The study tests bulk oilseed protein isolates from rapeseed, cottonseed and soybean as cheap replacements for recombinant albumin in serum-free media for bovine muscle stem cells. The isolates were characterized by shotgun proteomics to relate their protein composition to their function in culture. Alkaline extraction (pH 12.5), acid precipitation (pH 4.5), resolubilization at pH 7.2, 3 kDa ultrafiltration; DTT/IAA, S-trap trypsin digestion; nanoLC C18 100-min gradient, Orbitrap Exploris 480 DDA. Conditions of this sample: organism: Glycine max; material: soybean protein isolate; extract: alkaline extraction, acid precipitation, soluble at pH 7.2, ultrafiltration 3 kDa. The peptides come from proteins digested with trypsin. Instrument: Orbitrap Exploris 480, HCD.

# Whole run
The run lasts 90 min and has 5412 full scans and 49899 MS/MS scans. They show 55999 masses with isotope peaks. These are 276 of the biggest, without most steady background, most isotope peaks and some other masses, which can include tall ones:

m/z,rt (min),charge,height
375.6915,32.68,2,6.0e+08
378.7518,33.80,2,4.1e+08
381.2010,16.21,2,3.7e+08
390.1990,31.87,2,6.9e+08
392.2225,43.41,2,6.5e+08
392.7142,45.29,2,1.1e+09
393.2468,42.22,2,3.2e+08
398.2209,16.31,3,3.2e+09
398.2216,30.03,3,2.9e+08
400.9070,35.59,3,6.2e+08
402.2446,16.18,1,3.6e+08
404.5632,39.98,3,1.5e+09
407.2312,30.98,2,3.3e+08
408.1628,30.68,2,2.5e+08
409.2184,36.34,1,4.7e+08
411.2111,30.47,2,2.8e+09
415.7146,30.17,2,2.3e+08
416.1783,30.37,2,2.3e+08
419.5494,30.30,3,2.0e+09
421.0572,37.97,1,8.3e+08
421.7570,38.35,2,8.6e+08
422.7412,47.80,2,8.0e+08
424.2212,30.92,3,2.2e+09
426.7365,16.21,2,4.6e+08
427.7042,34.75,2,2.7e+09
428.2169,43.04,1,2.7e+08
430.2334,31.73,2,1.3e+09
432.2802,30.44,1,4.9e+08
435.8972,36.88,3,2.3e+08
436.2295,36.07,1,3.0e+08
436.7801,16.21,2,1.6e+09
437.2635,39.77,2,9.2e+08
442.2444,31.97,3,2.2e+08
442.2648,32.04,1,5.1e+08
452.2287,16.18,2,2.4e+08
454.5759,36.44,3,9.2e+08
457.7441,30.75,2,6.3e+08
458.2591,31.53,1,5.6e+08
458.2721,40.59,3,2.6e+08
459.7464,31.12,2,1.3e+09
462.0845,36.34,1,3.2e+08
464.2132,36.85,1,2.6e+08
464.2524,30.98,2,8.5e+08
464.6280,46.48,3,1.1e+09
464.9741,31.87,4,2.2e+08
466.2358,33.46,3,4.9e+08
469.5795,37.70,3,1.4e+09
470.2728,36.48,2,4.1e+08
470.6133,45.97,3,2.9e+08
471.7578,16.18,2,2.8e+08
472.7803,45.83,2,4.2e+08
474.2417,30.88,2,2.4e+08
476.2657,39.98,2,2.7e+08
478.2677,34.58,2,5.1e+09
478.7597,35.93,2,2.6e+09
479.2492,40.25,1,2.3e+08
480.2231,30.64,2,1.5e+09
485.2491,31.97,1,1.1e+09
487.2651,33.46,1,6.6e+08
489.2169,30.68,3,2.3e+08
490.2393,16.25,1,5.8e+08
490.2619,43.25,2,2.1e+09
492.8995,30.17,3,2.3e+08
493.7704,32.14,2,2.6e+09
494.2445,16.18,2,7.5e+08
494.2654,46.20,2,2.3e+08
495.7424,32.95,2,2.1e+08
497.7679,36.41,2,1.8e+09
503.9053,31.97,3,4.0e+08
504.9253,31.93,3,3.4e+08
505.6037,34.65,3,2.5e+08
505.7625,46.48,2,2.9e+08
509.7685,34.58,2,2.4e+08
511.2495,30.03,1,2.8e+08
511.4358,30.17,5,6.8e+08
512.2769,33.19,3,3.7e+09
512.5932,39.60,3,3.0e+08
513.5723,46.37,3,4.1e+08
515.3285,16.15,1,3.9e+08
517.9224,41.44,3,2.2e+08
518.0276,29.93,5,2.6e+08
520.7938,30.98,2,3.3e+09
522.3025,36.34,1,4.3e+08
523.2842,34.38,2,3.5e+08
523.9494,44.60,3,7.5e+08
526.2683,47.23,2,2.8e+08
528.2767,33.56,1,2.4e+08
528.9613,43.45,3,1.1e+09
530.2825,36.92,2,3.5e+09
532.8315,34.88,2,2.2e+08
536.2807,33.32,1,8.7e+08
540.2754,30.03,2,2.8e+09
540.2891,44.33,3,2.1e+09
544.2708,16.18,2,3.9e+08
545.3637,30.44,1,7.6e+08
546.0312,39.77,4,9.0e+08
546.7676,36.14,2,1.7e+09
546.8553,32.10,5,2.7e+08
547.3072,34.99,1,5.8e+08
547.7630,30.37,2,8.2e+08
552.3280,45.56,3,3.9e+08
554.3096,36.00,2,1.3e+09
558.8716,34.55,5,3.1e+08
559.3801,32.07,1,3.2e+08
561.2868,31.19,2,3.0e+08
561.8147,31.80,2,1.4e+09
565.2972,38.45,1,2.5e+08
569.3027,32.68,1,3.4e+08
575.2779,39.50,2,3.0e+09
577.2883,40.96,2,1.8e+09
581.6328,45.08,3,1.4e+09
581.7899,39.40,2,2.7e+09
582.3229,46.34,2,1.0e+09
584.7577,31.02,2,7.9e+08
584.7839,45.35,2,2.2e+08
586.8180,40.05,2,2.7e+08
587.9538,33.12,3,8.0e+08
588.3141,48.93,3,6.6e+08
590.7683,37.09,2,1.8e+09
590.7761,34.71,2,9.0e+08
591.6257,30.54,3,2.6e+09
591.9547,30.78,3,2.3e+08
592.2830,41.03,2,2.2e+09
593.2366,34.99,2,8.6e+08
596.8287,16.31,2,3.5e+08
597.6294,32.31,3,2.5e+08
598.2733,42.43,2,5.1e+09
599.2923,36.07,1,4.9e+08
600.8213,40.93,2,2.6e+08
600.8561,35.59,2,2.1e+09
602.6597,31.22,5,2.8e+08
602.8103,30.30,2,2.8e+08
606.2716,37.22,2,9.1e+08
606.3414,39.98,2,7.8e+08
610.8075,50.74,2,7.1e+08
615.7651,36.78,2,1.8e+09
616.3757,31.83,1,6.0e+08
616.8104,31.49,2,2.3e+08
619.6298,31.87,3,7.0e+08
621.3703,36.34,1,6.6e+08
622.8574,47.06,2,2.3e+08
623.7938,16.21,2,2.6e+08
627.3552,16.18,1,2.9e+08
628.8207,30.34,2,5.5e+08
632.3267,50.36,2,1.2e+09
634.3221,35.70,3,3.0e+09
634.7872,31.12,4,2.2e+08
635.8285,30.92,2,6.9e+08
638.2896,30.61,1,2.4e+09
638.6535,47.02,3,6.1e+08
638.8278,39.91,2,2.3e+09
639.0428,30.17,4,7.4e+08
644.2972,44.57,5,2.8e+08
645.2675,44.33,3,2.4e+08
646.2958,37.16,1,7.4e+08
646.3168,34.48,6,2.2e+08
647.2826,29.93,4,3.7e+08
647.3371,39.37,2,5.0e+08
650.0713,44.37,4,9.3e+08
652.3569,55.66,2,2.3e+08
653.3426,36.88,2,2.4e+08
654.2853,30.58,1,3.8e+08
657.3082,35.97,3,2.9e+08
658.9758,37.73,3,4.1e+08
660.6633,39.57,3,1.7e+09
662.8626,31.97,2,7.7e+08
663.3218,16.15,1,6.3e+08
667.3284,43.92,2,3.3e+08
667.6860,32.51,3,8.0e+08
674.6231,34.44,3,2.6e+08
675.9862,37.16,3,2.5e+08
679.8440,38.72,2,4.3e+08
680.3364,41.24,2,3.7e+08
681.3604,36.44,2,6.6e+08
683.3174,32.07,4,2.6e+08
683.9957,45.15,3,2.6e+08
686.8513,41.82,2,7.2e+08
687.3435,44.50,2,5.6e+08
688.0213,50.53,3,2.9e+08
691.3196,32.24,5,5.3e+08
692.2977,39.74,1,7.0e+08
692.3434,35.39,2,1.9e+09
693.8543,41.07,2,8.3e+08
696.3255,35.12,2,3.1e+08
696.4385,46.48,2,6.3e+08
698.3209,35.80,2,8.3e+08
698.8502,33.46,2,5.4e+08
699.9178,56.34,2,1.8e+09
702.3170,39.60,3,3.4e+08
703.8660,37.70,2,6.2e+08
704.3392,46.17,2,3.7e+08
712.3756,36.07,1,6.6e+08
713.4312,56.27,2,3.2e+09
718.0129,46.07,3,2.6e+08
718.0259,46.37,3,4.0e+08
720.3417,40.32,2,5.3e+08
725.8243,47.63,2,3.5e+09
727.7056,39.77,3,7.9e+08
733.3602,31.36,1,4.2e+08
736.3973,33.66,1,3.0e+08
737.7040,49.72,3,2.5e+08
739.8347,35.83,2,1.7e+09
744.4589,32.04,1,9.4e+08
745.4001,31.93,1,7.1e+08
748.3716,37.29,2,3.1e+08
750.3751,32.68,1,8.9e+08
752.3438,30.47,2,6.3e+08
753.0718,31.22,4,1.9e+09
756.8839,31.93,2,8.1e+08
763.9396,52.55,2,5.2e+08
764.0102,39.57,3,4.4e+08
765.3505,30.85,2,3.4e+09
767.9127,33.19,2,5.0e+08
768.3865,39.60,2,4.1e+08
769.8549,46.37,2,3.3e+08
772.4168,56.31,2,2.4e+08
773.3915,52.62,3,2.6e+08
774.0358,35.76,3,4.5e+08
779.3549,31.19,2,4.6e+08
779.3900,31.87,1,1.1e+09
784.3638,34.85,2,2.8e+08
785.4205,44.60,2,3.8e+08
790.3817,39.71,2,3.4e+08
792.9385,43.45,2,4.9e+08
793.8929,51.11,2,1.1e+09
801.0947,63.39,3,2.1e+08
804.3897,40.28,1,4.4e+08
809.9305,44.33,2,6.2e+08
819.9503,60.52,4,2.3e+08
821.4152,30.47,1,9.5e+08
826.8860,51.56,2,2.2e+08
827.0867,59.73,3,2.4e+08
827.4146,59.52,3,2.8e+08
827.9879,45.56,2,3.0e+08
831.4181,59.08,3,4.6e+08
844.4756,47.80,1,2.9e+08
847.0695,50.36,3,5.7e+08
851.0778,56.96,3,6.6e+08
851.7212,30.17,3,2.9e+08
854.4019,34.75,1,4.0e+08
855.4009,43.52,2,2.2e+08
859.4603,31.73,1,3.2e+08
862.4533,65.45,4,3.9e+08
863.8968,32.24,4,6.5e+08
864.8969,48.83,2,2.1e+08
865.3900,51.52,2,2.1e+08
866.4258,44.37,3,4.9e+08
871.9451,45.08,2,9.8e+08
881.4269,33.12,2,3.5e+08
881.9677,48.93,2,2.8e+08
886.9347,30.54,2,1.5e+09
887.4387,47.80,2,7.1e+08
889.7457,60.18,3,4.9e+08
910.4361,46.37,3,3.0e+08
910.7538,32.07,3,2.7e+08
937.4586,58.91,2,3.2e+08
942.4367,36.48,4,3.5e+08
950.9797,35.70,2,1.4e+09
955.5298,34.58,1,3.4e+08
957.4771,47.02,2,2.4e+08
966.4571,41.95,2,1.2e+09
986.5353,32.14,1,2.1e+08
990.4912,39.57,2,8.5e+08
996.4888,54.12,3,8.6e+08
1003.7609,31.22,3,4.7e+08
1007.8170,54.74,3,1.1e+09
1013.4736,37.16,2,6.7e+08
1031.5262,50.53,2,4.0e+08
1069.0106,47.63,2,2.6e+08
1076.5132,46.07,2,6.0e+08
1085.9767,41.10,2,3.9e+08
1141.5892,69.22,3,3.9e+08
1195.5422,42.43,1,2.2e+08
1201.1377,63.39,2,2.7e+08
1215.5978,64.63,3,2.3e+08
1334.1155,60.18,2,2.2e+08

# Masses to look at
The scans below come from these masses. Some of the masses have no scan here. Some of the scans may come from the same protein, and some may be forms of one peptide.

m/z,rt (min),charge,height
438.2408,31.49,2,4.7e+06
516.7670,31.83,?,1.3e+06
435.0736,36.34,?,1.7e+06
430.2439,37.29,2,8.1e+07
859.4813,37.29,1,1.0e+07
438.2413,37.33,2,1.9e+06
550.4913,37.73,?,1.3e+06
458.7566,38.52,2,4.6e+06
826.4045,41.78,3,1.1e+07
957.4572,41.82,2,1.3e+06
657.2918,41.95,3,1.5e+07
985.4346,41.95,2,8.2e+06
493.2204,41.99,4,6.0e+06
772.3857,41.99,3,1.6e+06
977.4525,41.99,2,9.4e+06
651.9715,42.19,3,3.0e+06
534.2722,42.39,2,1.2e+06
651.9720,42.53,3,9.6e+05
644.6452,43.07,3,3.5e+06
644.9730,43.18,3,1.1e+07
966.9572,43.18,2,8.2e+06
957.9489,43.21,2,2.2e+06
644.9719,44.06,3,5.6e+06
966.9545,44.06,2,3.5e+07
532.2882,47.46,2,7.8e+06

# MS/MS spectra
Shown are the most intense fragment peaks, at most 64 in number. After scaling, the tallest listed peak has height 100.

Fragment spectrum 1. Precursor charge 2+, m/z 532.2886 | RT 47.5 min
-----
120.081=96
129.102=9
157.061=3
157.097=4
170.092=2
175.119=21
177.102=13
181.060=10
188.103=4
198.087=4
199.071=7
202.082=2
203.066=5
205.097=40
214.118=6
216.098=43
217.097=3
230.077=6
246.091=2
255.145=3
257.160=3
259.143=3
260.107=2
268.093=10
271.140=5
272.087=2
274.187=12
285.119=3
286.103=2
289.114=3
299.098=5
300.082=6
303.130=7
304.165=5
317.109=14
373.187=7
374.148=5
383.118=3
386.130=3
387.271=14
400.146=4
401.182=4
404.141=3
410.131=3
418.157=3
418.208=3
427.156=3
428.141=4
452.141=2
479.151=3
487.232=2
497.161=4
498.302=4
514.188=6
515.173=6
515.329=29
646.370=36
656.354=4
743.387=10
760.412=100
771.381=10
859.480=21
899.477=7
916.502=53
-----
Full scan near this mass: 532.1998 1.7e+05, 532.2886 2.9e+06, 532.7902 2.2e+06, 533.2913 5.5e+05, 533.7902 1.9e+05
Match: FGVNMQIVR (confidence 99%)
Protein: Glycinin G2 (GY2, P04405)
Marked peaks:
Imm-F: 120.081
internal GV-28: 129.102
internal GV: 157.097
y1: 175.119
a2: 177.102
b2: 205.097
internal VN: 214.118
internal NM: 246.091
y2-17: 257.160
internal MQ: 260.107
internal GVN: 271.140
y2: 274.187
b3: 304.165
internal MQI: 373.187
internal NMQ: 374.148
y3: 387.271
b4-17: 401.182
b4: 418.208
internal NMQI: 487.232
y4-17: 498.302
y4: 515.329
y5: 646.370
y6-17: 743.387
y6: 760.412
y7: 859.480
y8-17: 899.477
y8: 916.502

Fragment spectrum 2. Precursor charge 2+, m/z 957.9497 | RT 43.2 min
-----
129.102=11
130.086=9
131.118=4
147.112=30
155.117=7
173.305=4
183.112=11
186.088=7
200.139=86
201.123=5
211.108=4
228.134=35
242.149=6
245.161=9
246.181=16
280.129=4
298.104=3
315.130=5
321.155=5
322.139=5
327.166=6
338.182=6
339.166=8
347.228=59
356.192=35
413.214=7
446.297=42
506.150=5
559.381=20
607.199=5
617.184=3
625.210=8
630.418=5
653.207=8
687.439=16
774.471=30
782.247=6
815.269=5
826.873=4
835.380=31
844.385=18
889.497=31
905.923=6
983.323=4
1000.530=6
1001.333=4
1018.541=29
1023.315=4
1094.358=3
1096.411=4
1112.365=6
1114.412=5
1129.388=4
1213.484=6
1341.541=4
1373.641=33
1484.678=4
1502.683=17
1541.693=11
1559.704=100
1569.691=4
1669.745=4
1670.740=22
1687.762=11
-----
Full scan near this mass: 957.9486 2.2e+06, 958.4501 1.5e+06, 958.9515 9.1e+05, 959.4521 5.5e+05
Match: NLQGEN[Ammonia-loss]EEEDSGAIVTVK (confidence 70%)
Protein: Glycinin G2 (GY2, P04405), if the peptide is right
Marked peaks:
y1-18: 129.102
y1-17: 130.086
y1: 147.112
internal VT-18: 183.112
internal QG: 186.088
a2: 200.139
internal VT: 201.123
b2-17: 211.108
b2: 228.134
internal LQ: 242.149
y2: 246.181
internal QGE: 315.130
b3-18: 338.182
b3-17: 339.166
y3: 347.228
b3: 356.192
b4: 413.214
y4: 446.297
y5: 559.381
y6: 630.418
y7: 687.439
y8: 774.471
y16-18^2: 835.380
y16^2: 844.385
y9: 889.497
y10-18: 1000.530
y10: 1018.541
y13: 1373.641
y14-18: 1484.678
y14: 1502.683
y15-18: 1541.693
y15: 1559.704
y16-17: 1670.740
y16: 1687.762

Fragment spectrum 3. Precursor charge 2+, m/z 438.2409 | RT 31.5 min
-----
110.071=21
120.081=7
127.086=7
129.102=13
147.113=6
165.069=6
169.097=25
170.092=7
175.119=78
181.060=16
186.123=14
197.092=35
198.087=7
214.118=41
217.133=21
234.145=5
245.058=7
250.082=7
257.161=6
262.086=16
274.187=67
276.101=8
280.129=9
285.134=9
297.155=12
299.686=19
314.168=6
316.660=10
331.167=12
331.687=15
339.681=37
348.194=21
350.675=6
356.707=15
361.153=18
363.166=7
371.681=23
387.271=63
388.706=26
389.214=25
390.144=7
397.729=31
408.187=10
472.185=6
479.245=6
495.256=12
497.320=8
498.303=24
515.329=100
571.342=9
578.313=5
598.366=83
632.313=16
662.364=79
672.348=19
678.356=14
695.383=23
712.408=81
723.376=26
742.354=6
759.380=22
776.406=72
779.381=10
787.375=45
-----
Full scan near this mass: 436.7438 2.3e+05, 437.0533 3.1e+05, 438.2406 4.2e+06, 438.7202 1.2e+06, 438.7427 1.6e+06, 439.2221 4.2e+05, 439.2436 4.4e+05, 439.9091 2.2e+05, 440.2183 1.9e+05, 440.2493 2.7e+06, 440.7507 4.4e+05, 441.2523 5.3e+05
Against scan 1, this peptide measures about 188.10 Da lighter. Recurring here: that scan's y1, y2, y3 and y4.
Match: VNM[Oxidation]QIVR (confidence 99%)
Protein: Glycinin G2 (GY2, P04405)
Marked peaks:
y1: 175.119
a2: 186.123
b2-17: 197.092
b2: 214.118
y2-17: 257.161
internal NM[Oxidation]: 262.086
y2: 274.187
internal M[Oxidation]Q: 276.101
b3-64: 297.155
y5-64^2: 299.686
y5^2: 331.687
y6-64^2: 356.707
b3: 361.153
y3: 387.271
y6^2: 388.706
internal NM[Oxidation]Q: 390.144
b4-17: 472.185
y4-18: 497.320
y4-17: 498.303
y4: 515.329
y5-64: 598.366
y5: 662.364
y6-64: 712.408
y6-17: 759.380
y6: 776.406

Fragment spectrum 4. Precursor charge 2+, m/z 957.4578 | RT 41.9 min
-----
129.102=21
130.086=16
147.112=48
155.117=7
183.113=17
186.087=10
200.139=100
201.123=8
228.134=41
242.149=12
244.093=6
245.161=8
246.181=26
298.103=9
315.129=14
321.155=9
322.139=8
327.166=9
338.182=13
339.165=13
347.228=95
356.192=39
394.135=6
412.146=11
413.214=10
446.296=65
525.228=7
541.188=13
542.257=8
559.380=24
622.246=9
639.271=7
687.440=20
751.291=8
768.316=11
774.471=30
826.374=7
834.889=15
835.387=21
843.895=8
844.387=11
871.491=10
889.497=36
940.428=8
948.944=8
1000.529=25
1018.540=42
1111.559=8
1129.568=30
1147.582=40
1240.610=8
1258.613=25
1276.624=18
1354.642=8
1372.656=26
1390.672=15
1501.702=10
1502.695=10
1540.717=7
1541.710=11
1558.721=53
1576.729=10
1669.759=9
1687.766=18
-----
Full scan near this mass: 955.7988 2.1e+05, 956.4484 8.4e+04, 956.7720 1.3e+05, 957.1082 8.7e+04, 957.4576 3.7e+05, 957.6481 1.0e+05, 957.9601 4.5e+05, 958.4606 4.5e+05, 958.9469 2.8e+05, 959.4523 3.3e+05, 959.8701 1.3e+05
Match: no confident match

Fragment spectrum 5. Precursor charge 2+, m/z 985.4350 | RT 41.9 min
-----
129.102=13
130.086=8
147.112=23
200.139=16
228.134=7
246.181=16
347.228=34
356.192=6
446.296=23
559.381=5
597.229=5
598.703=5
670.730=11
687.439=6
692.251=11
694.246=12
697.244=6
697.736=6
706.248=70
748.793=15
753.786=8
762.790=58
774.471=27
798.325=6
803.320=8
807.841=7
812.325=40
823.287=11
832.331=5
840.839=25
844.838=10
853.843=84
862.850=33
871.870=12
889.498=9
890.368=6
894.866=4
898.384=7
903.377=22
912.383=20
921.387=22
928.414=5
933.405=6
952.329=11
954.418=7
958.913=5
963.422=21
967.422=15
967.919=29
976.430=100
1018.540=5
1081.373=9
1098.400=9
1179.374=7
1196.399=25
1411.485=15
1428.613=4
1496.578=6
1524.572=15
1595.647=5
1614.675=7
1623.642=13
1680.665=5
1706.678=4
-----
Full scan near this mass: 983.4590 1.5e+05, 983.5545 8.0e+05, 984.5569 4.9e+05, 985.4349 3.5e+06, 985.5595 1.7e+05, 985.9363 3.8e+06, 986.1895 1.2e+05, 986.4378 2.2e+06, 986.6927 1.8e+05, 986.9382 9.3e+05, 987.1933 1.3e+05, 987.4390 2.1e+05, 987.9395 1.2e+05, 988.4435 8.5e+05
Match: NLQGENEEEDSGAIVTVK plus a calcium ion in place of two protons (+37.947 Da), site not determined (confidence 90%)
Protein: Glycinin G2 (GY2, P04405)
Marked peaks:
y1-18: 129.102
y1-17: 130.086
y1: 147.112
a2: 200.139
b2: 228.134
y2: 246.181
y3: 347.228
b3: 356.192
y4: 446.296
y5: 559.381
y7: 687.439
b6: 694.246
y8: 774.471
y15^2: 807.841
b7: 823.287
y16^2: 871.870
y9: 889.498
y17^2: 928.414
b8: 952.329
p-18^2: 976.430
y10: 1018.540
b9: 1081.373
b10-17: 1179.374
b10: 1196.399
b13: 1411.485
a14: 1496.578
b14: 1524.572
a15: 1595.647
y15: 1614.675
b15: 1623.642
b16-18: 1706.678

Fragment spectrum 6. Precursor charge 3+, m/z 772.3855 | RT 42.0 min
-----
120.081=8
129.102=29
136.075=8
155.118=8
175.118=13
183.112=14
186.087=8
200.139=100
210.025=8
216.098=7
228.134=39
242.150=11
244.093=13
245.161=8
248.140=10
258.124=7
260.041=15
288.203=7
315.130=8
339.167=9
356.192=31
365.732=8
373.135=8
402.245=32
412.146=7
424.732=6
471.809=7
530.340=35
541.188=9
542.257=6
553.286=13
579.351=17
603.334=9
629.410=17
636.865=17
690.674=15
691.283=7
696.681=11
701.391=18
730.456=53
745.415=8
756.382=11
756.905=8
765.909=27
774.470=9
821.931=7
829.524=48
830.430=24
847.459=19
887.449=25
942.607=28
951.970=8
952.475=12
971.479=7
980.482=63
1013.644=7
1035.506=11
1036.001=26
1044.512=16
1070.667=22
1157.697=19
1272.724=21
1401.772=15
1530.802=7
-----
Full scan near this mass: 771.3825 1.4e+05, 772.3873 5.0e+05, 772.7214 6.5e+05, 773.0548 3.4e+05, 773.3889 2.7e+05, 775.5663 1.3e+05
Against scan 5, this peptide measures about 345.28 Da heavier. The peaks in common include that scan's b2 and b3. Shifted by that mass, divided by the ion's charge: that scan's y15^2 to 980.482 (y19^2 here), y16^2 to 1044.512 (y20^2 here).
Match: NLQGENEEEDSGAIVTVKGGLR (confidence 99%)
Protein: Glycinin G2 (GY2, P04405)
Marked peaks:
y1: 175.118
internal QG: 186.087
a2: 200.139
internal SGA: 216.098
b2: 228.134
internal LQ: 242.150
internal EN: 244.093
y2: 288.203
internal QGE: 315.130
b3-17: 339.167
b3: 356.192
y7^2: 365.732
internal ENE: 373.135
y4: 402.245
y9^2: 471.809
y5: 530.340
b5: 542.257
y12^2: 579.351
y6: 629.410
y13^2: 636.865
y20^3: 696.681
y14^2: 701.391
y7: 730.456
y15-18^2: 756.905
y15^2: 765.909
y8: 829.524
y16^2: 830.430
y17^2: 887.449
y9: 942.607
y18^2: 951.970
y18^2+i: 952.475
y19-18^2: 971.479
y19^2: 980.482
y10: 1013.644
y20-18^2: 1035.506
y20-17^2: 1036.001
y20^2: 1044.512
y11: 1070.667
y12: 1157.697
y13: 1272.724
y14: 1401.772
y15: 1530.802

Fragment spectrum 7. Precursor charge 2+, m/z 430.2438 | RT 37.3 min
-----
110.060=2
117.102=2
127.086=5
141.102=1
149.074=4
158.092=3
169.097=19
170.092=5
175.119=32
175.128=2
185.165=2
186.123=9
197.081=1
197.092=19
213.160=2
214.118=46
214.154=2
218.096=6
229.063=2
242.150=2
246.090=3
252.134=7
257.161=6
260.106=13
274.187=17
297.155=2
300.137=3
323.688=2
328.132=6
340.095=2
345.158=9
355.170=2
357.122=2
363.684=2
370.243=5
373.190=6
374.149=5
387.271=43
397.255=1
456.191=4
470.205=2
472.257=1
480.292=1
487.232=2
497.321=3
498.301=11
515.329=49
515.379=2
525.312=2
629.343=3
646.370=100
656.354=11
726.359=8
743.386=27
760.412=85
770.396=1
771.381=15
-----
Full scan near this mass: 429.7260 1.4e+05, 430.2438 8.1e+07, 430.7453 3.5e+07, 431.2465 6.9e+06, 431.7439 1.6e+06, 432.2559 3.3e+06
Relative to scan 3, this peptide measures about 15.99 Da lighter. Shared peaks include that scan's b2, y1, y2, y3 and y4. Shifted by that mass, divided by the ion's charge: scan 3's b3 to 345.158, y5 to 646.370, y5^2 to 323.688, y6 to 760.412.
Match: VNMQIVR (confidence 99%)
Protein: Glycinin G2 (GY2, P04405)
Marked peaks:
y1-17: 158.092
y1: 175.119
internal IV-28: 185.165
a2: 186.123
b2-17: 197.092
internal IV: 213.160
b2: 214.118
internal QI-28: 214.154
internal NM-28: 218.096
internal QI: 242.150
internal NM: 246.090
y2-17: 257.161
internal MQ: 260.106
y2: 274.187
y5^2: 323.688
b3-17: 328.132
b3: 345.158
y3-17: 370.243
internal MQI: 373.190
internal NMQ: 374.149
y3: 387.271
b4-17: 456.191
internal MQIV: 472.257
internal NMQI: 487.232
y4-18: 497.321
y4-17: 498.301
y4: 515.329
y5-17: 629.343
y5: 646.370
y6-17: 743.386
y6: 760.412

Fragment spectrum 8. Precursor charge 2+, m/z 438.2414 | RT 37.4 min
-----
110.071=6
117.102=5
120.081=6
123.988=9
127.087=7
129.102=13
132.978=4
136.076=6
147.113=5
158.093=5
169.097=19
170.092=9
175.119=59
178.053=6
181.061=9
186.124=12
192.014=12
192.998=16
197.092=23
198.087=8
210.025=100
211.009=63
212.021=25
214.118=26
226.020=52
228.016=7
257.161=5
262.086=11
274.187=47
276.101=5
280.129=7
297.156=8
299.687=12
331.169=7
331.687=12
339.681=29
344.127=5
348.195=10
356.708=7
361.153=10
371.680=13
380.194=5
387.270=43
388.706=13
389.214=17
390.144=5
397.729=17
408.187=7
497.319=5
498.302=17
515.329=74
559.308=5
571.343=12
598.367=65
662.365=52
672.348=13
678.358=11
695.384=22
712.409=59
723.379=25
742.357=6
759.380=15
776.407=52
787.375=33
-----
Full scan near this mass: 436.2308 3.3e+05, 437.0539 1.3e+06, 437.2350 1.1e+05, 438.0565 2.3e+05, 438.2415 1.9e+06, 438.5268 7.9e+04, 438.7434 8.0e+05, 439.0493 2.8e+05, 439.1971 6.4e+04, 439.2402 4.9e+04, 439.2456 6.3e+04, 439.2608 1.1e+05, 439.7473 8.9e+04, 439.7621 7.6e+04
Same precursor as scan 3, but 6 min later. Shared peaks include that scan's y1, y2, y3, y4, y5, y5^2, y6 and y6^2.
Match: VNM[Oxidation]QIVR (confidence 99%)
Protein: Glycinin G2 (GY2, P04405)
Marked peaks:
y1-17: 158.093
y1: 175.119
a2: 186.124
b2-17: 197.092
b2: 214.118
y2-17: 257.161
y2: 274.187
b3-64: 297.156
y5-64^2: 299.687
y5^2: 331.687
b3-17: 344.127
y6-64^2: 356.708
b3: 361.153
y6-17^2: 380.194
y3: 387.270
y6^2: 388.706
internal NM[Oxidation]Q: 390.144
y4-18: 497.319
y4-17: 498.302
y4: 515.329
y5-64: 598.367
y5: 662.365
y6-64: 712.409
y6-17: 759.380
y6: 776.407

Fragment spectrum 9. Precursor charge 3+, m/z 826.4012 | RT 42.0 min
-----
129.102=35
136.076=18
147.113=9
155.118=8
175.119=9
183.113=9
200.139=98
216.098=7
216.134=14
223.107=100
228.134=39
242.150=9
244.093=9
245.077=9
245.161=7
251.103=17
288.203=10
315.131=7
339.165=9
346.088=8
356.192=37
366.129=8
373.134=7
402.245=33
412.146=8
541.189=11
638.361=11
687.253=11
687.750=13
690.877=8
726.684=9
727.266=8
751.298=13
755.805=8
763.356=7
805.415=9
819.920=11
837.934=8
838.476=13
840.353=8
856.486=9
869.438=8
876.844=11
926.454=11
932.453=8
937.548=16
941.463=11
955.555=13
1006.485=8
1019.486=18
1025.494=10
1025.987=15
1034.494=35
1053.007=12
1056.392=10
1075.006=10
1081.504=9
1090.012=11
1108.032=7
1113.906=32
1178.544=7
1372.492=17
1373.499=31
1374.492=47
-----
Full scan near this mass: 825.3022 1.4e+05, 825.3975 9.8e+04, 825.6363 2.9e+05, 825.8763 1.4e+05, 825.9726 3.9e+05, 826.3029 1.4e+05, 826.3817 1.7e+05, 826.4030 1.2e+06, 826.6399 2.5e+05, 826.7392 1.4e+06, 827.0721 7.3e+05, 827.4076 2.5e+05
Match: NLQGENEEEDSGAIVTVK[Hex]GGLR (confidence 25%)
Protein: Glycinin G2 (GY2, P04405), if the peptide is right
Marked peaks:
y1: 175.119
a2: 200.139
internal SGA: 216.098
b2: 228.134
internal GAI: 242.150
y2: 288.203
internal QGE: 315.131
b3-17: 339.165
b3: 356.192
internal ENE: 373.134
y4: 402.245
y15-18^2: 837.934

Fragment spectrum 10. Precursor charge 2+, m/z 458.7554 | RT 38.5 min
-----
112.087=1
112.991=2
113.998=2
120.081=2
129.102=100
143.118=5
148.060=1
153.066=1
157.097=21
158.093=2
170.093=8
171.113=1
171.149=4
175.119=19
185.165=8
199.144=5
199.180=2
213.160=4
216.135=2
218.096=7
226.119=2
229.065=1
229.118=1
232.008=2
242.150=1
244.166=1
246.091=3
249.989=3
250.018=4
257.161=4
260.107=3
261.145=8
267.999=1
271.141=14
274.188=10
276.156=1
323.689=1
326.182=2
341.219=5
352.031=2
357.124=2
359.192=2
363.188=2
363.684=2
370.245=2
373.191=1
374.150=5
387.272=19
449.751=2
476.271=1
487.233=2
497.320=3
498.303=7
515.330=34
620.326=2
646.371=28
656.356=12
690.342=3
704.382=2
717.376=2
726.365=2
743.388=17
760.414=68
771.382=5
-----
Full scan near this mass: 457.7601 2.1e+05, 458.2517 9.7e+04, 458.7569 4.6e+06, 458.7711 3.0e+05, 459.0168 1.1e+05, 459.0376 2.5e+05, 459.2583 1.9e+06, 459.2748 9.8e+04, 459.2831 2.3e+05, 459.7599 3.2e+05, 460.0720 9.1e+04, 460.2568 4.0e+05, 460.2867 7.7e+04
Compared with scan 7, the neutral mass is about 57.02 Da heavier. Recurring here: that scan's y1, y2, y3, y4, y5, y5^2 and y6. Shifted by that mass: that scan's b2 to 271.141 (b3 here).
Match: GVNMQIVR (confidence 99%)
Protein: Glycinin G2 (GY2, P04405)
Marked peaks:
Imm-R-17: 112.087
a2: 129.102
b2: 157.097
y1-17: 158.093
y1: 175.119
internal IV-28: 185.165
internal IV: 213.160
internal NM-28: 218.096
internal QI: 242.150
internal NM: 246.091
y2-17: 257.161
internal MQ: 260.107
b3: 271.141
y2: 274.188
y5^2: 323.689
internal QIV: 341.219
y3-17: 370.245
internal MQI: 373.191
internal NMQ: 374.150
y3: 387.272
p-18^2: 449.751
internal NMQI: 487.233
y4-18: 497.320
y4-17: 498.303
y4: 515.330
y5: 646.371
y6-17: 743.388
y6: 760.414

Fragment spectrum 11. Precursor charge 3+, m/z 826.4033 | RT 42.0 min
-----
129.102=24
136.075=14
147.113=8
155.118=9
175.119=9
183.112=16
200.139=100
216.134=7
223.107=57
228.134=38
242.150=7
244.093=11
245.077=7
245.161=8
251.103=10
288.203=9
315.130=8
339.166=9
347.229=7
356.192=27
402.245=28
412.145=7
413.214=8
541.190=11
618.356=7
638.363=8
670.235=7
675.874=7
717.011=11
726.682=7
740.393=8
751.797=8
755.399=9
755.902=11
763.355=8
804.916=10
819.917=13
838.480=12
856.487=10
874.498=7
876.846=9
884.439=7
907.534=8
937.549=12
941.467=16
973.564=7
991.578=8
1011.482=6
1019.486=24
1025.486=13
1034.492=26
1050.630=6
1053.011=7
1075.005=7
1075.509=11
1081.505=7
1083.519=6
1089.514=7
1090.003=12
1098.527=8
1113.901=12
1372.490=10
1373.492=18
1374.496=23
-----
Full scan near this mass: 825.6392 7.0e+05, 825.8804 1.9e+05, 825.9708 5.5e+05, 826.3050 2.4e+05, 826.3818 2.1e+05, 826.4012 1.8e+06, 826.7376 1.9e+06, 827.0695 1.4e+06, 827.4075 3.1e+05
Match: NLQGENEEEDSGAIVTVK[Hex]GGLR (confidence 40%)
Protein: Glycinin G2 (GY2, P04405), if the peptide is right
Marked peaks:
y1: 175.119
a2: 200.139
b2: 228.134
internal GAI: 242.150
y2: 288.203
internal QGE: 315.130
b3-17: 339.166
b3: 356.192
y4: 402.245
b4: 413.214
y7-18: 874.498
y8-18: 973.564
y8: 991.578

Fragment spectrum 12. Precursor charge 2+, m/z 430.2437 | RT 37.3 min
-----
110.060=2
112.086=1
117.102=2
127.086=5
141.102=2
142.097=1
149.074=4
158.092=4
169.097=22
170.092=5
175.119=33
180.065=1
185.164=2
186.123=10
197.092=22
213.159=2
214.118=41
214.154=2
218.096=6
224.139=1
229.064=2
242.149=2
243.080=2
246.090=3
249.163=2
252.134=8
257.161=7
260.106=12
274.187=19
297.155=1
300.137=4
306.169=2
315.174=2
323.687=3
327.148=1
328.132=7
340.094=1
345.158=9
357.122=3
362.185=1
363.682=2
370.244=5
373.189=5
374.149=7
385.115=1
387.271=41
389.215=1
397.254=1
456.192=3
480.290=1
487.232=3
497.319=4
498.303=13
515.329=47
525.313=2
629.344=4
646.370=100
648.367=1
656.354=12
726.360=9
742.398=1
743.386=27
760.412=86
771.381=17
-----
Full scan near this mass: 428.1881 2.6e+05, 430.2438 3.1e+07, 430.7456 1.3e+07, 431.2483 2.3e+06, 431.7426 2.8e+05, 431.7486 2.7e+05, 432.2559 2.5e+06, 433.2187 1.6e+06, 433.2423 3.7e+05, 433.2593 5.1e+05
Same precursor as scan 7 and at about the same time. Recurring here: that scan's b3, y1, y2, y3, y4, y5, y5^2 and y6.
Match: VNMQIVR (confidence 99%)
Protein: Glycinin G2 (GY2, P04405)
Marked peaks:
Imm-R-17: 112.086
y1-17: 158.092
y1: 175.119
internal IV-28: 185.164
a2: 186.123
b2-17: 197.092
internal IV: 213.159
b2: 214.118
internal QI-28: 214.154
internal NM-28: 218.096
internal QI: 242.149
internal NM: 246.090
y2-17: 257.161
internal MQ: 260.106
y2: 274.187
y5-17^2: 315.174
y5^2: 323.687
b3-18: 327.148
b3-17: 328.132
b3: 345.158
y3-17: 370.244
internal MQI: 373.189
internal NMQ: 374.149
y3: 387.271
b4-17: 456.192
internal NMQI: 487.232
y4-18: 497.319
y4-17: 498.303
y4: 515.329
y5-17: 629.344
y5: 646.370
y6-17: 743.386
y6: 760.412

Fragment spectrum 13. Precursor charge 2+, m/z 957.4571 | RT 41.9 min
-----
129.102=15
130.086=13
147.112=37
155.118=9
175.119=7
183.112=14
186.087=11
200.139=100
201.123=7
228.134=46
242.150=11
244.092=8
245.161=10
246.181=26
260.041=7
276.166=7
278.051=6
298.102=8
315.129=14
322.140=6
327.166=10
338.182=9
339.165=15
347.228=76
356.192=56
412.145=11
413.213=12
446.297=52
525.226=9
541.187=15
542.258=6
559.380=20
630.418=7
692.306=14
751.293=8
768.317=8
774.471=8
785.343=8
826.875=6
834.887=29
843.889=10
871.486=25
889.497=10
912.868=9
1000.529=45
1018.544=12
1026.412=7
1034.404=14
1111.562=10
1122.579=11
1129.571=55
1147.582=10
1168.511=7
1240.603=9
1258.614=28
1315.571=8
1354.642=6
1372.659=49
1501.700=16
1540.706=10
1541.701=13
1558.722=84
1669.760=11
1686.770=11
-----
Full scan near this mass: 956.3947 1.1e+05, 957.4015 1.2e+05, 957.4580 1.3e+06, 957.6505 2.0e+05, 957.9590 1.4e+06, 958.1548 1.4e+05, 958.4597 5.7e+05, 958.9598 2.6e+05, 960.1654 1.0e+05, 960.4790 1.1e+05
Match: NLQGENEE[Dehydrated]EDSGAIVTVK (confidence 30%); NLQGENEEED[Dehydrated]SGAIVTVK (confidence 30%); NLQGENEEE[Dehydrated]DSGAIVTVK (confidence 25%)
Positional isomers that this scan does not fully resolve.
Protein: Glycinin G2 (GY2, P04405)
Marked peaks (top candidate):
y1-18: 129.102
y1-17: 130.086
y1: 147.112
internal VT-18: 183.112
internal QG: 186.087
a2: 200.139
internal VT: 201.123
b2: 228.134
internal LQ: 242.150
internal EN: 244.092
y2: 246.181
internal QGE: 315.129
b3-18: 338.182
b3-17: 339.165
y3: 347.228
b3: 356.192
b4: 413.213
y4: 446.297
b5-17: 525.226
b5: 542.258
y5: 559.380
y6: 630.418
b7-17: 768.317
y8: 774.471
b7: 785.343
y16-18^2: 834.887
y16^2: 843.889
y9-18: 871.486
y9: 889.497
y10-18: 1000.529
y10: 1018.544
y11-18: 1111.562
y11: 1129.571
y12-18: 1240.603
y12: 1258.614
y13-18: 1354.642
y13: 1372.659
y14: 1501.700
y15-18: 1540.706
y15-17: 1541.701
y15: 1558.722
y16-17: 1669.760
y16: 1686.770

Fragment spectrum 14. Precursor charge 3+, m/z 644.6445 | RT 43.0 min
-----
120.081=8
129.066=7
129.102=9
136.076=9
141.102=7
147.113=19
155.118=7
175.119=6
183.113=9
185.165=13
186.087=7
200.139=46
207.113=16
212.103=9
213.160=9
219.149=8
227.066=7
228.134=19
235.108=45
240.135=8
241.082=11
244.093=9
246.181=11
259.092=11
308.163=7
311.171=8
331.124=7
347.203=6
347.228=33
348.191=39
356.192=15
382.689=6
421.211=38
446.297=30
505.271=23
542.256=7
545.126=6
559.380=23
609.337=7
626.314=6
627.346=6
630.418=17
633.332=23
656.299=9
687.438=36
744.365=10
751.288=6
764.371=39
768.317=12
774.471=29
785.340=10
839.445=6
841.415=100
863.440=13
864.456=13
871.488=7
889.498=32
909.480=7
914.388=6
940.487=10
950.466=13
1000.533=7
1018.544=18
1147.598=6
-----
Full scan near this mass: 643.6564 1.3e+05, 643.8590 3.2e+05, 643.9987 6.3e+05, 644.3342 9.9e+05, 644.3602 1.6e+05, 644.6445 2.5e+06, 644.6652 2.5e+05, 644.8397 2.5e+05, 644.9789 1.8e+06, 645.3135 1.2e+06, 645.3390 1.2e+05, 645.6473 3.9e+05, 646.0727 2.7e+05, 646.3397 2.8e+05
Relative to scan 5, this peptide measures about 37.94 Da lighter. The peaks in common include that scan's y2, y3, y4, y5, y7, y8, y9 and y10. Moved by the same mass: that scan's b6 to 656.299, b7 to 785.340, b8 to 914.388.
Match: NLQGENEEEDSGAIVTVK (confidence 99%)
Protein: Glycinin G2 (GY2, P04405)
Marked peaks:
y1-18: 129.102
y1: 147.113
a2: 200.139
b2: 228.134
y2: 246.181
internal DSGA: 331.124
y3: 347.228
b3: 356.192
y4: 446.297
b5: 542.256
y5: 559.380
y6: 630.418
b6: 656.299
y7: 687.438
b7-17: 768.317
y8: 774.471
b7: 785.340
y9-18: 871.488
y9: 889.498
b8: 914.388
y10-18: 1000.533
y10: 1018.544
Looks chimeric with: VLGQTQPGGAASVMQSAATR (3+), giving y1 175.119, b2 213.160, y3 347.203, y5 505.271, b6 627.346, y6 633.332, y7 764.371, y8 863.440, b10 909.480, y9 950.466

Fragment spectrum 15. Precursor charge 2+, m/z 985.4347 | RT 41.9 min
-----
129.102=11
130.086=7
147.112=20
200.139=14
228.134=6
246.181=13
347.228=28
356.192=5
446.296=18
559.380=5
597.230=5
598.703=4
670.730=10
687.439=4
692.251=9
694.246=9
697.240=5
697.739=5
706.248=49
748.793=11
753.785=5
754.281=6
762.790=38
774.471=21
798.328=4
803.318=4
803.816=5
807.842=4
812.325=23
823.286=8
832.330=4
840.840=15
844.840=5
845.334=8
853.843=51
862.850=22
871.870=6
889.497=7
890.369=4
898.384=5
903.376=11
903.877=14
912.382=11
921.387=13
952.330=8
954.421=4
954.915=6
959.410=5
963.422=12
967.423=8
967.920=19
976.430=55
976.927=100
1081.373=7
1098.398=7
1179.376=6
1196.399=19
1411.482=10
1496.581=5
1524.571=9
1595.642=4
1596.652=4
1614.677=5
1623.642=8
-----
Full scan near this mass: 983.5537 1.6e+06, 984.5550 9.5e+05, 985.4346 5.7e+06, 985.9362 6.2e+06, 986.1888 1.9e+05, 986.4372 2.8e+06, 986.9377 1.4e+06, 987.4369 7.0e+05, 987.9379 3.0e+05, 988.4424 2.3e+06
The same precursor as scan 5 and at about the same time. The peaks in common include that scan's y4, y5, y7, y8, y9, y15, y15^2 and y16^2.
Match: NLQGENEEEDSGAIVTVK with a calcium ion in place of two protons (+37.947 Da); the site is not settled (confidence 90%)
Protein: Glycinin G2 (GY2, P04405)
Marked peaks:
y1-18: 129.102
y1-17: 130.086
y1: 147.112
a2: 200.139
b2: 228.134
y2: 246.181
y3: 347.228
b3: 356.192
y4: 446.296
y5: 559.380
y7: 687.439
b6: 694.246
y8: 774.471
y15^2: 807.842
b7: 823.286
y16^2: 871.870
y9: 889.497
b8: 952.330
p-18^2: 976.430
p-17^2: 976.927
b9: 1081.373
b10-17: 1179.376
b10: 1196.399
b13: 1411.482
a14: 1496.581
b14: 1524.571
a15: 1595.642
a15+i: 1596.652
y15: 1614.677
b15: 1623.642

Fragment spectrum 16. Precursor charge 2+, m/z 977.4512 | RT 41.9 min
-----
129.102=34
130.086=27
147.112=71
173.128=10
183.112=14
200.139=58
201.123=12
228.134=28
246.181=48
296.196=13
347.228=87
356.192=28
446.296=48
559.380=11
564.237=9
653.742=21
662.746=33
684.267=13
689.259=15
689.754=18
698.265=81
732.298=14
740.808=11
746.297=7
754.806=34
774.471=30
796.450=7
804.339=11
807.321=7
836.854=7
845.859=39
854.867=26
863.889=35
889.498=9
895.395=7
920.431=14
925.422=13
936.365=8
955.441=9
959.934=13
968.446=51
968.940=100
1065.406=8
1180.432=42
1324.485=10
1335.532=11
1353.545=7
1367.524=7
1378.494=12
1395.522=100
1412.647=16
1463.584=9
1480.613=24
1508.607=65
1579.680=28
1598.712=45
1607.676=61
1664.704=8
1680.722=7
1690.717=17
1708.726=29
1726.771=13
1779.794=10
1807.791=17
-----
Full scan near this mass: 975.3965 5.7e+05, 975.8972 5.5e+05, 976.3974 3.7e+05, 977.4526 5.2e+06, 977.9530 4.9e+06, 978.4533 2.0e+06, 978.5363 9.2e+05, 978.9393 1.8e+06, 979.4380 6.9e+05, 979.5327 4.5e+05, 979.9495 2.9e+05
Against scan 14, the neutral mass is about 21.98 Da heavier. Recurring here: that scan's b3, y1, y2, y3, y4, y5, y8 and y9. Shifted by that mass: that scan's b7 to 807.321, b8 to 936.365.
Match: NLQGENEEEDSGAIVTVK, carrying a sodium ion in place of a proton (+21.982 Da) at an undetermined site (confidence 90%)
Protein: Glycinin G2 (GY2, P04405)
Marked peaks:
y1-18: 129.102
y1-17: 130.086
y1: 147.112
internal VT-28: 173.128
internal VT-18: 183.112
a2: 200.139
internal VT: 201.123
b2: 228.134
y2: 246.181
y3: 347.228
b3: 356.192
y4: 446.296
y5: 559.380
y8: 774.471
b7: 807.321
y16^2: 863.889
y9: 889.498
y17^2: 920.431
b8: 936.365
p-18^2: 968.446
p-17^2: 968.940
b9: 1065.406
b10: 1180.432
b12: 1324.485
a13: 1367.524
b13-17: 1378.494
b13: 1395.522
y13: 1412.647
a14: 1480.613
b14: 1508.607
a15: 1579.680
y15: 1598.712
b15: 1607.676
a16: 1680.722
b16-18: 1690.717
b16: 1708.726
y16: 1726.771
a17: 1779.794
b17: 1807.791

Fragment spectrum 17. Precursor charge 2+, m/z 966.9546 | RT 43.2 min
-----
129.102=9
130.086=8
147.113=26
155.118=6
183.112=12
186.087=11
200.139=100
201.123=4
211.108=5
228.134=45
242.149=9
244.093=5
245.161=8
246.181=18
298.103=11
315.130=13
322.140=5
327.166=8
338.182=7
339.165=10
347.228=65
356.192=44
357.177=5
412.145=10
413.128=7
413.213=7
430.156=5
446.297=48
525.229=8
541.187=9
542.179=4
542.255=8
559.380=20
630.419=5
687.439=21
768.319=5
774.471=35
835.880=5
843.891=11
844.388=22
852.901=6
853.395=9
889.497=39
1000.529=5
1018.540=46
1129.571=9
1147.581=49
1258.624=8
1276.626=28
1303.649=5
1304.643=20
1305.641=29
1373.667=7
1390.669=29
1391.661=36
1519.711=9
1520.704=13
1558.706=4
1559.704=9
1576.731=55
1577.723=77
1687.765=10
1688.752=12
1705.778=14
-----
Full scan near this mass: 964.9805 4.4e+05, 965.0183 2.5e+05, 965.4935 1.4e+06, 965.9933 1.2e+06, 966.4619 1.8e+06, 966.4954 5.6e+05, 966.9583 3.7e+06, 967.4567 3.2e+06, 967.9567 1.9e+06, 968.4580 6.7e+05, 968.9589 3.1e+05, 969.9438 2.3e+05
Compared with scan 14, this peptide measures about 0.98 Da heavier. Recurring here: scan 14's y3, y4, y5, y6, y7, y8, y9 and y10.
Match: NLQGEN[Deamidated]EEEDSGAIVTVK (confidence 98%)
Protein: Glycinin G2 (GY2, P04405)
Marked peaks:
y1-18: 129.102
y1-17: 130.086
y1: 147.113
internal VT-18: 183.112
internal QG: 186.087
a2: 200.139
internal VT: 201.123
b2-17: 211.108
b2: 228.134
internal LQ: 242.149
y2: 246.181
internal QGE: 315.130
b3-18: 338.182
b3-17: 339.165
y3: 347.228
b3: 356.192
b4: 413.213
internal QGEN[Deamidated]: 430.156
y4: 446.297
b5-17: 525.229
b5: 542.255
y5: 559.380
y6: 630.419
y7: 687.439
b7-18: 768.319
y8: 774.471
y16-18^2: 844.388
y16^2: 853.395
y9: 889.497
y10-18: 1000.529
y10: 1018.540
y11-18: 1129.571
y11: 1147.581
y12-18: 1258.624
y12: 1276.626
y13: 1391.661
y14: 1520.704
y15-18: 1559.704
y15: 1577.723
y16-18: 1687.765
y16-17: 1688.752
y16: 1705.778

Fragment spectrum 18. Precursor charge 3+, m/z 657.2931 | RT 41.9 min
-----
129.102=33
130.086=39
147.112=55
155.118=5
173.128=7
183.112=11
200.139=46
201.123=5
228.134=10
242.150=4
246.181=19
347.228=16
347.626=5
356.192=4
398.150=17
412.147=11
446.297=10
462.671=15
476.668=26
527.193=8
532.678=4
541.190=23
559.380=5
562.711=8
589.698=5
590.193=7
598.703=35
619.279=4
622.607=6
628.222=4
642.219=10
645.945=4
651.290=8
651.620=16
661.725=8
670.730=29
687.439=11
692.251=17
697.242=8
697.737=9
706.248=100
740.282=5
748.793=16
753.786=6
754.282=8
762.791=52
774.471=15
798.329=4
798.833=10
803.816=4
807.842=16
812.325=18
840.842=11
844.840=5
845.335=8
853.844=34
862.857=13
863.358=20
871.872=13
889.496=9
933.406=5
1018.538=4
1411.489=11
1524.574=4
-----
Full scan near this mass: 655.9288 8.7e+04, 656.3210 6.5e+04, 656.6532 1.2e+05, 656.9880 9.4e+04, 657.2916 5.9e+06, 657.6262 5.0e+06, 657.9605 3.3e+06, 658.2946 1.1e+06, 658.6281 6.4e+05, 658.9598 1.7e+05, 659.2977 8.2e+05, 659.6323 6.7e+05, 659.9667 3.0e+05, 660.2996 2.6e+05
The same neutral mass as scan 5, at another charge and at about the same time. Shared peaks include scan 5's y4, y5, y7, y8, y9, y10, y15^2 and y16^2.
Match: NLQGENEEEDSGAIVTVK with a calcium ion in place of two protons (+37.947 Da) (unlocalised) (confidence 90%)
Protein: Glycinin G2 (GY2, P04405)
Marked peaks:
y1-18: 129.102
y1-17: 130.086
y1: 147.112
a2: 200.139
b2: 228.134
internal GAI: 242.150
y2: 246.181
y3: 347.228
b3: 356.192
y4: 446.297
y5: 559.380
y17^3: 619.279
p-18^3: 651.290
p-17^3: 651.620
y7: 687.439
y8: 774.471
y15-18^2: 798.833
y15^2: 807.842
y16-17^2: 863.358
y16^2: 871.872
y9: 889.496
y10: 1018.538
b13: 1411.489
b14: 1524.574

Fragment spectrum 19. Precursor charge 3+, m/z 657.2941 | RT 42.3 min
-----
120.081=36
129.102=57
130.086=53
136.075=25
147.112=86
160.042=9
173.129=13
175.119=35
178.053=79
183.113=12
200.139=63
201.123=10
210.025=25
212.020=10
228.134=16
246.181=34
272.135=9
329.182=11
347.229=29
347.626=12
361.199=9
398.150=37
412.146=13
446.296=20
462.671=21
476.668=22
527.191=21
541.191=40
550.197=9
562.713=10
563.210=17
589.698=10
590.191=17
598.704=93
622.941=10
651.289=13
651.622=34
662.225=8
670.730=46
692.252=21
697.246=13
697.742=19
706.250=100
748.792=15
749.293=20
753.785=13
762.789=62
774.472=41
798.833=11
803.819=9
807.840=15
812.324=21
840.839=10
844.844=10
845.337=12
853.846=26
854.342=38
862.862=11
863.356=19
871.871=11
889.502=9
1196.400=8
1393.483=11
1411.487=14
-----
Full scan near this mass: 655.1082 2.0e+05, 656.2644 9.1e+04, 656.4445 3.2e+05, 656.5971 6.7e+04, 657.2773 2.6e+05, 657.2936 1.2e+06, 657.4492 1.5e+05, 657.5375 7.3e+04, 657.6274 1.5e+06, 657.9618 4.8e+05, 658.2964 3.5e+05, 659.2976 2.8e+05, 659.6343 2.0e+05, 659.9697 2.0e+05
The same precursor as scan 18 and at about the same time. Recurring here: scan 18's y1, y2, y3, y4, y8, y9, y15^2 and y16^2.
Match: NLQGENEEEDSGAIVTVK with a calcium ion in place of two protons (+37.947 Da) (unlocalised) (confidence 90%)
Protein: Glycinin G2 (GY2, P04405)
Marked peaks:
y1-18: 129.102
y1-17: 130.086
y1: 147.112
a2: 200.139
b2: 228.134
y2: 246.181
internal SGAI: 329.182
y3: 347.229
y4: 446.296
p-18^3: 651.289
p-17^3: 651.622
y8: 774.472
y15-18^2: 798.833
y15^2: 807.840
y16-18^2: 862.862
y16-17^2: 863.356
y16^2: 871.871
y9: 889.502
b10: 1196.400
b13-18: 1393.483
b13: 1411.487

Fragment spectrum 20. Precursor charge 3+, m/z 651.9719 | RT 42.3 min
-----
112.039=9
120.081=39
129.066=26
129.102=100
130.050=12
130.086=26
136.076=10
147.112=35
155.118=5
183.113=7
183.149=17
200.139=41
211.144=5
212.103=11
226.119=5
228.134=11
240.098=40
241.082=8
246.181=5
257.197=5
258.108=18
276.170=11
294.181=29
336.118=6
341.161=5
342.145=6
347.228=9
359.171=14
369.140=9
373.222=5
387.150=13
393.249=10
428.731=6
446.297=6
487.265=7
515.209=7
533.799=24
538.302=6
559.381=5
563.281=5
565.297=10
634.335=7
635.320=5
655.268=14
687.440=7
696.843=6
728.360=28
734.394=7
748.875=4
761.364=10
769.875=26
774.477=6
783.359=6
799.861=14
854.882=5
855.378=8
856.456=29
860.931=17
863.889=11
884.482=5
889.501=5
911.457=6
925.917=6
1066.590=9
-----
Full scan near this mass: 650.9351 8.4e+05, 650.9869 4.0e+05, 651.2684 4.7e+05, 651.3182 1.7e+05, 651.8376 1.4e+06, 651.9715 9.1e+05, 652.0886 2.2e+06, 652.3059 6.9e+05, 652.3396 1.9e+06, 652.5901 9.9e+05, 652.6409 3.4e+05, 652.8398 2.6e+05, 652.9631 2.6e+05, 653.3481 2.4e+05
The same neutral mass as scan 16, in a different charge state and at about the same time. Recurring here: that scan's y1, y2, y3, y4, y5, y8, y9 and y16^2.
Match: NLQGENEEEDSGAIVTVK with a sodium ion in place of a proton (+21.982 Da) (unlocalised) (confidence 90%)
Protein: Glycinin G2 (GY2, P04405)
Marked peaks:
y1-18: 129.102
y1-17: 130.086
y1: 147.112
a2: 200.139
b2: 228.134
y2: 246.181
y3: 347.228
y4: 446.297
y5: 559.381
y7: 687.440
y8: 774.477
y15^2: 799.861
y16-18^2: 854.882
y16-17^2: 855.378
y16^2: 863.889
y9: 889.501

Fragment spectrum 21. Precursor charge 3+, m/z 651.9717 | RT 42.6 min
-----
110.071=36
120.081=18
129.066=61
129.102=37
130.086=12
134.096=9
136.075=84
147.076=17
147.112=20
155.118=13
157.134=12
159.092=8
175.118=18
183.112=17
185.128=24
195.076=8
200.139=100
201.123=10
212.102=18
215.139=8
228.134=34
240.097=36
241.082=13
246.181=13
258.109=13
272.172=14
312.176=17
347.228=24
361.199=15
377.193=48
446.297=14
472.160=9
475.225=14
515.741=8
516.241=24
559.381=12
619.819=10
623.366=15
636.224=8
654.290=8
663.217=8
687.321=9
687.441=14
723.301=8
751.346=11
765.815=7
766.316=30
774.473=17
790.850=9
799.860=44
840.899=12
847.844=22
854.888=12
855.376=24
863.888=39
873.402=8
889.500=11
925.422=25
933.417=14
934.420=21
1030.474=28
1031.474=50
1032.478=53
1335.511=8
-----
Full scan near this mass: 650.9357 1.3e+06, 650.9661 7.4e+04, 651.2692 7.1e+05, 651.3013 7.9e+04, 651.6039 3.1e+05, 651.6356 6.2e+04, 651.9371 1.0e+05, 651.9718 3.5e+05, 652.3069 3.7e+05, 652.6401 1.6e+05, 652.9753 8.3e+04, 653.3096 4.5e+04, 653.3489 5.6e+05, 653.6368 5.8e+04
Same precursor as scan 20 and at about the same time. Shared peaks include scan 20's y3, y4, y5, y7, y8, y9, y15^2 and y16^2.
Match: NLQGENEEEDSGAIVTVK, carrying a sodium ion in place of a proton (+21.982 Da) at an undetermined site (confidence 90%)
Protein: Glycinin G2 (GY2, P04405)
Marked peaks:
y1-18: 129.102
y1-17: 130.086
y1: 147.112
a2: 200.139
y4-17^2: 215.139
b2: 228.134
y2: 246.181
y3: 347.228
y4: 446.297
y5: 559.381
y7: 687.441
y8: 774.473
y15-18^2: 790.850
y15^2: 799.860
y16-18^2: 854.888
y16-17^2: 855.376
y16^2: 863.888
y9: 889.500

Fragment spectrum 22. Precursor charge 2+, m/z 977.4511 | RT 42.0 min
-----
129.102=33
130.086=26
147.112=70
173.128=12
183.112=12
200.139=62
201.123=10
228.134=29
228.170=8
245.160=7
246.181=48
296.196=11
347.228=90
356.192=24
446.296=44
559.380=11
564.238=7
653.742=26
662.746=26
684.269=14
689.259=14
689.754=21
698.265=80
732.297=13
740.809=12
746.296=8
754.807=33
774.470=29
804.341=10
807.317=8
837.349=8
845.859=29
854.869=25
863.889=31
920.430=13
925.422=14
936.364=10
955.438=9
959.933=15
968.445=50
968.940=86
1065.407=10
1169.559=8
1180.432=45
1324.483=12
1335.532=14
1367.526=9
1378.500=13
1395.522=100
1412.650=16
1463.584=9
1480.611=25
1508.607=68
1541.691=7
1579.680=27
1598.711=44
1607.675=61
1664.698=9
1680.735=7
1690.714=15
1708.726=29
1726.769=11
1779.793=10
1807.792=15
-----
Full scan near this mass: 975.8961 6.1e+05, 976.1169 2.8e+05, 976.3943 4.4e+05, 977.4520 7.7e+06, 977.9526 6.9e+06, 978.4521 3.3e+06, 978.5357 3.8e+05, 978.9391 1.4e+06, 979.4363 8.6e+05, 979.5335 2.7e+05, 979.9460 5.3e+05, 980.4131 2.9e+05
Same precursor as scan 16 and at about the same time. Shared peaks include scan 16's y4, y5, y8, y13, y15, y16, y16^2 and y17^2.
Match: NLQGENEEEDSGAIVTVK with a sodium ion in place of a proton (+21.982 Da); the site is not settled (confidence 90%)
Protein: Glycinin G2 (GY2, P04405)
Marked peaks:
y1-18: 129.102
y1-17: 130.086
y1: 147.112
internal VT-28: 173.128
internal VT-18: 183.112
a2: 200.139
internal VT: 201.123
b2: 228.134
y2-18: 228.170
y2: 246.181
y3: 347.228
b3: 356.192
y4: 446.296
y5: 559.380
y8: 774.470
b7: 807.317
y16^2: 863.889
y17^2: 920.430
b8: 936.364
p-18^2: 968.445
p-17^2: 968.940
b9: 1065.407
b10: 1180.432
b12: 1324.483
a13: 1367.526
b13-17: 1378.500
b13: 1395.522
y13: 1412.650
a14: 1480.611
b14: 1508.607
y14: 1541.691
a15: 1579.680
y15: 1598.711
b15: 1607.675
a16: 1680.735
b16-18: 1690.714
b16: 1708.726
y16: 1726.769
a17: 1779.793
b17: 1807.792

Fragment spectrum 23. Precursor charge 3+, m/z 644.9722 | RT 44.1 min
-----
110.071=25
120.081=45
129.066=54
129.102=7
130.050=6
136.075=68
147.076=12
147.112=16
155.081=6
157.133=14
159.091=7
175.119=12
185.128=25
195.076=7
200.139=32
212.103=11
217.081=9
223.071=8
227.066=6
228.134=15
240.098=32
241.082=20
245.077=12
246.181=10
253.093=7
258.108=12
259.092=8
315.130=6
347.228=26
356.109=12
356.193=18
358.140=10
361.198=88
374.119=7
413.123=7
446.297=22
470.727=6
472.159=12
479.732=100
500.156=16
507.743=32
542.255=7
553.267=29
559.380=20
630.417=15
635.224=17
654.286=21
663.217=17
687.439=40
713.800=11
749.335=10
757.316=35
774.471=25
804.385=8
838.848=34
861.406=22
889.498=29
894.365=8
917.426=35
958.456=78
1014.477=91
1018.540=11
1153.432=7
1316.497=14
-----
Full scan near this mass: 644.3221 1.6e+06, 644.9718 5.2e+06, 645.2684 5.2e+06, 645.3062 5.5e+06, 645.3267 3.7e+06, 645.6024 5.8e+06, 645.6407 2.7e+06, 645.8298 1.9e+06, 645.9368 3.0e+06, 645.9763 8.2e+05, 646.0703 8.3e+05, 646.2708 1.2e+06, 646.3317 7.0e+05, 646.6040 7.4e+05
The same neutral mass as scan 17, at another charge. Recurring here: that scan's y3, y4, y5, y6, y7, y8, y9 and y10.
Match: NLQGEN[Deamidated]EEEDSGAIVTVK (confidence 95%)
Protein: Glycinin G2 (GY2, P04405)
Marked peaks:
y1-18: 129.102
y1: 147.112
a2: 200.139
b2: 228.134
y2: 246.181
y3: 347.228
b3: 356.193
y4: 446.297
b5: 542.255
y5: 559.380
y6: 630.417
y7: 687.439
y8: 774.471
y9: 889.498
y10: 1018.540

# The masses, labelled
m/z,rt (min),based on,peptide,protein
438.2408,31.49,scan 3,VNM[Oxidation]QIVR,GY2
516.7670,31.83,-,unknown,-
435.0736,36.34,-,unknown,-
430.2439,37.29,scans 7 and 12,VNMQIVR,GY2
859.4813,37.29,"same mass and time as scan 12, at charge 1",VNMQIVR,GY2
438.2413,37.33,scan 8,VNM[Oxidation]QIVR,GY2
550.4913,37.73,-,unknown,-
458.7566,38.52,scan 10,GVNMQIVR,GY2
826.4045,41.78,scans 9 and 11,NLQGENEEEDSGAIVTVK[Hex]GGLR (only a guess),"GY2, if the peptide is right"
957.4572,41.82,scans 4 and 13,NLQGENEE[Dehydrated]EDSGAIVTVK (site uncertain),GY2
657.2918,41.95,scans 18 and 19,NLQGENEEEDSGAIVTVK with a calcium ion in place of two protons (+37.947 Da); the site is not settled,GY2
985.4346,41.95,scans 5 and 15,NLQGENEEEDSGAIVTVK with a calcium ion in place of two protons (+37.947 Da); the site is not settled,GY2
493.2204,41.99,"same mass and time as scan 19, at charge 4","NLQGENEEEDSGAIVTVK and a calcium ion in place of two protons (+37.947 Da), position not fixed by the fragments",GY2
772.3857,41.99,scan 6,NLQGENEEEDSGAIVTVKGGLR,GY2
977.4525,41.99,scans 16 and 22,"NLQGENEEEDSGAIVTVK plus a sodium ion in place of a proton (+21.982 Da), site not determined",GY2
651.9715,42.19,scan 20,"NLQGENEEEDSGAIVTVK and a sodium ion in place of a proton (+21.982 Da), position not fixed by the fragments",GY2
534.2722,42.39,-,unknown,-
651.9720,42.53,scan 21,NLQGENEEEDSGAIVTVK with a sodium ion in place of a proton (+21.982 Da); the site is not settled,GY2
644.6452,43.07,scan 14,NLQGENEEEDSGAIVTVK,GY2
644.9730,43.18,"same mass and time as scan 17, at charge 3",NLQGEN[Deamidated]EEEDSGAIVTVK,GY2
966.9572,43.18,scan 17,NLQGEN[Deamidated]EEEDSGAIVTVK,GY2
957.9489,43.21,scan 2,NLQGEN[Ammonia-loss]EEEDSGAIVTVK (uncertain),"GY2, if the peptide is right"
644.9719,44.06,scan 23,NLQGEN[Deamidated]EEEDSGAIVTVK,GY2
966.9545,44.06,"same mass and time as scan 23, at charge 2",NLQGEN[Deamidated]EEEDSGAIVTVK,GY2
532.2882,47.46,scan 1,FGVNMQIVR,GY2

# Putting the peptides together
- Scans 1, 3, 5, 6, 7, 8, 10, 12, 13, 14, 15, 16, 17, 18, 19, 20, 21, 22 and 23: 5 peptides of Glycinin G2 (GY2, P04405). These scans cover residues 230-260 of its 485 residues. Scans 2, 9 and 11 may belong here too.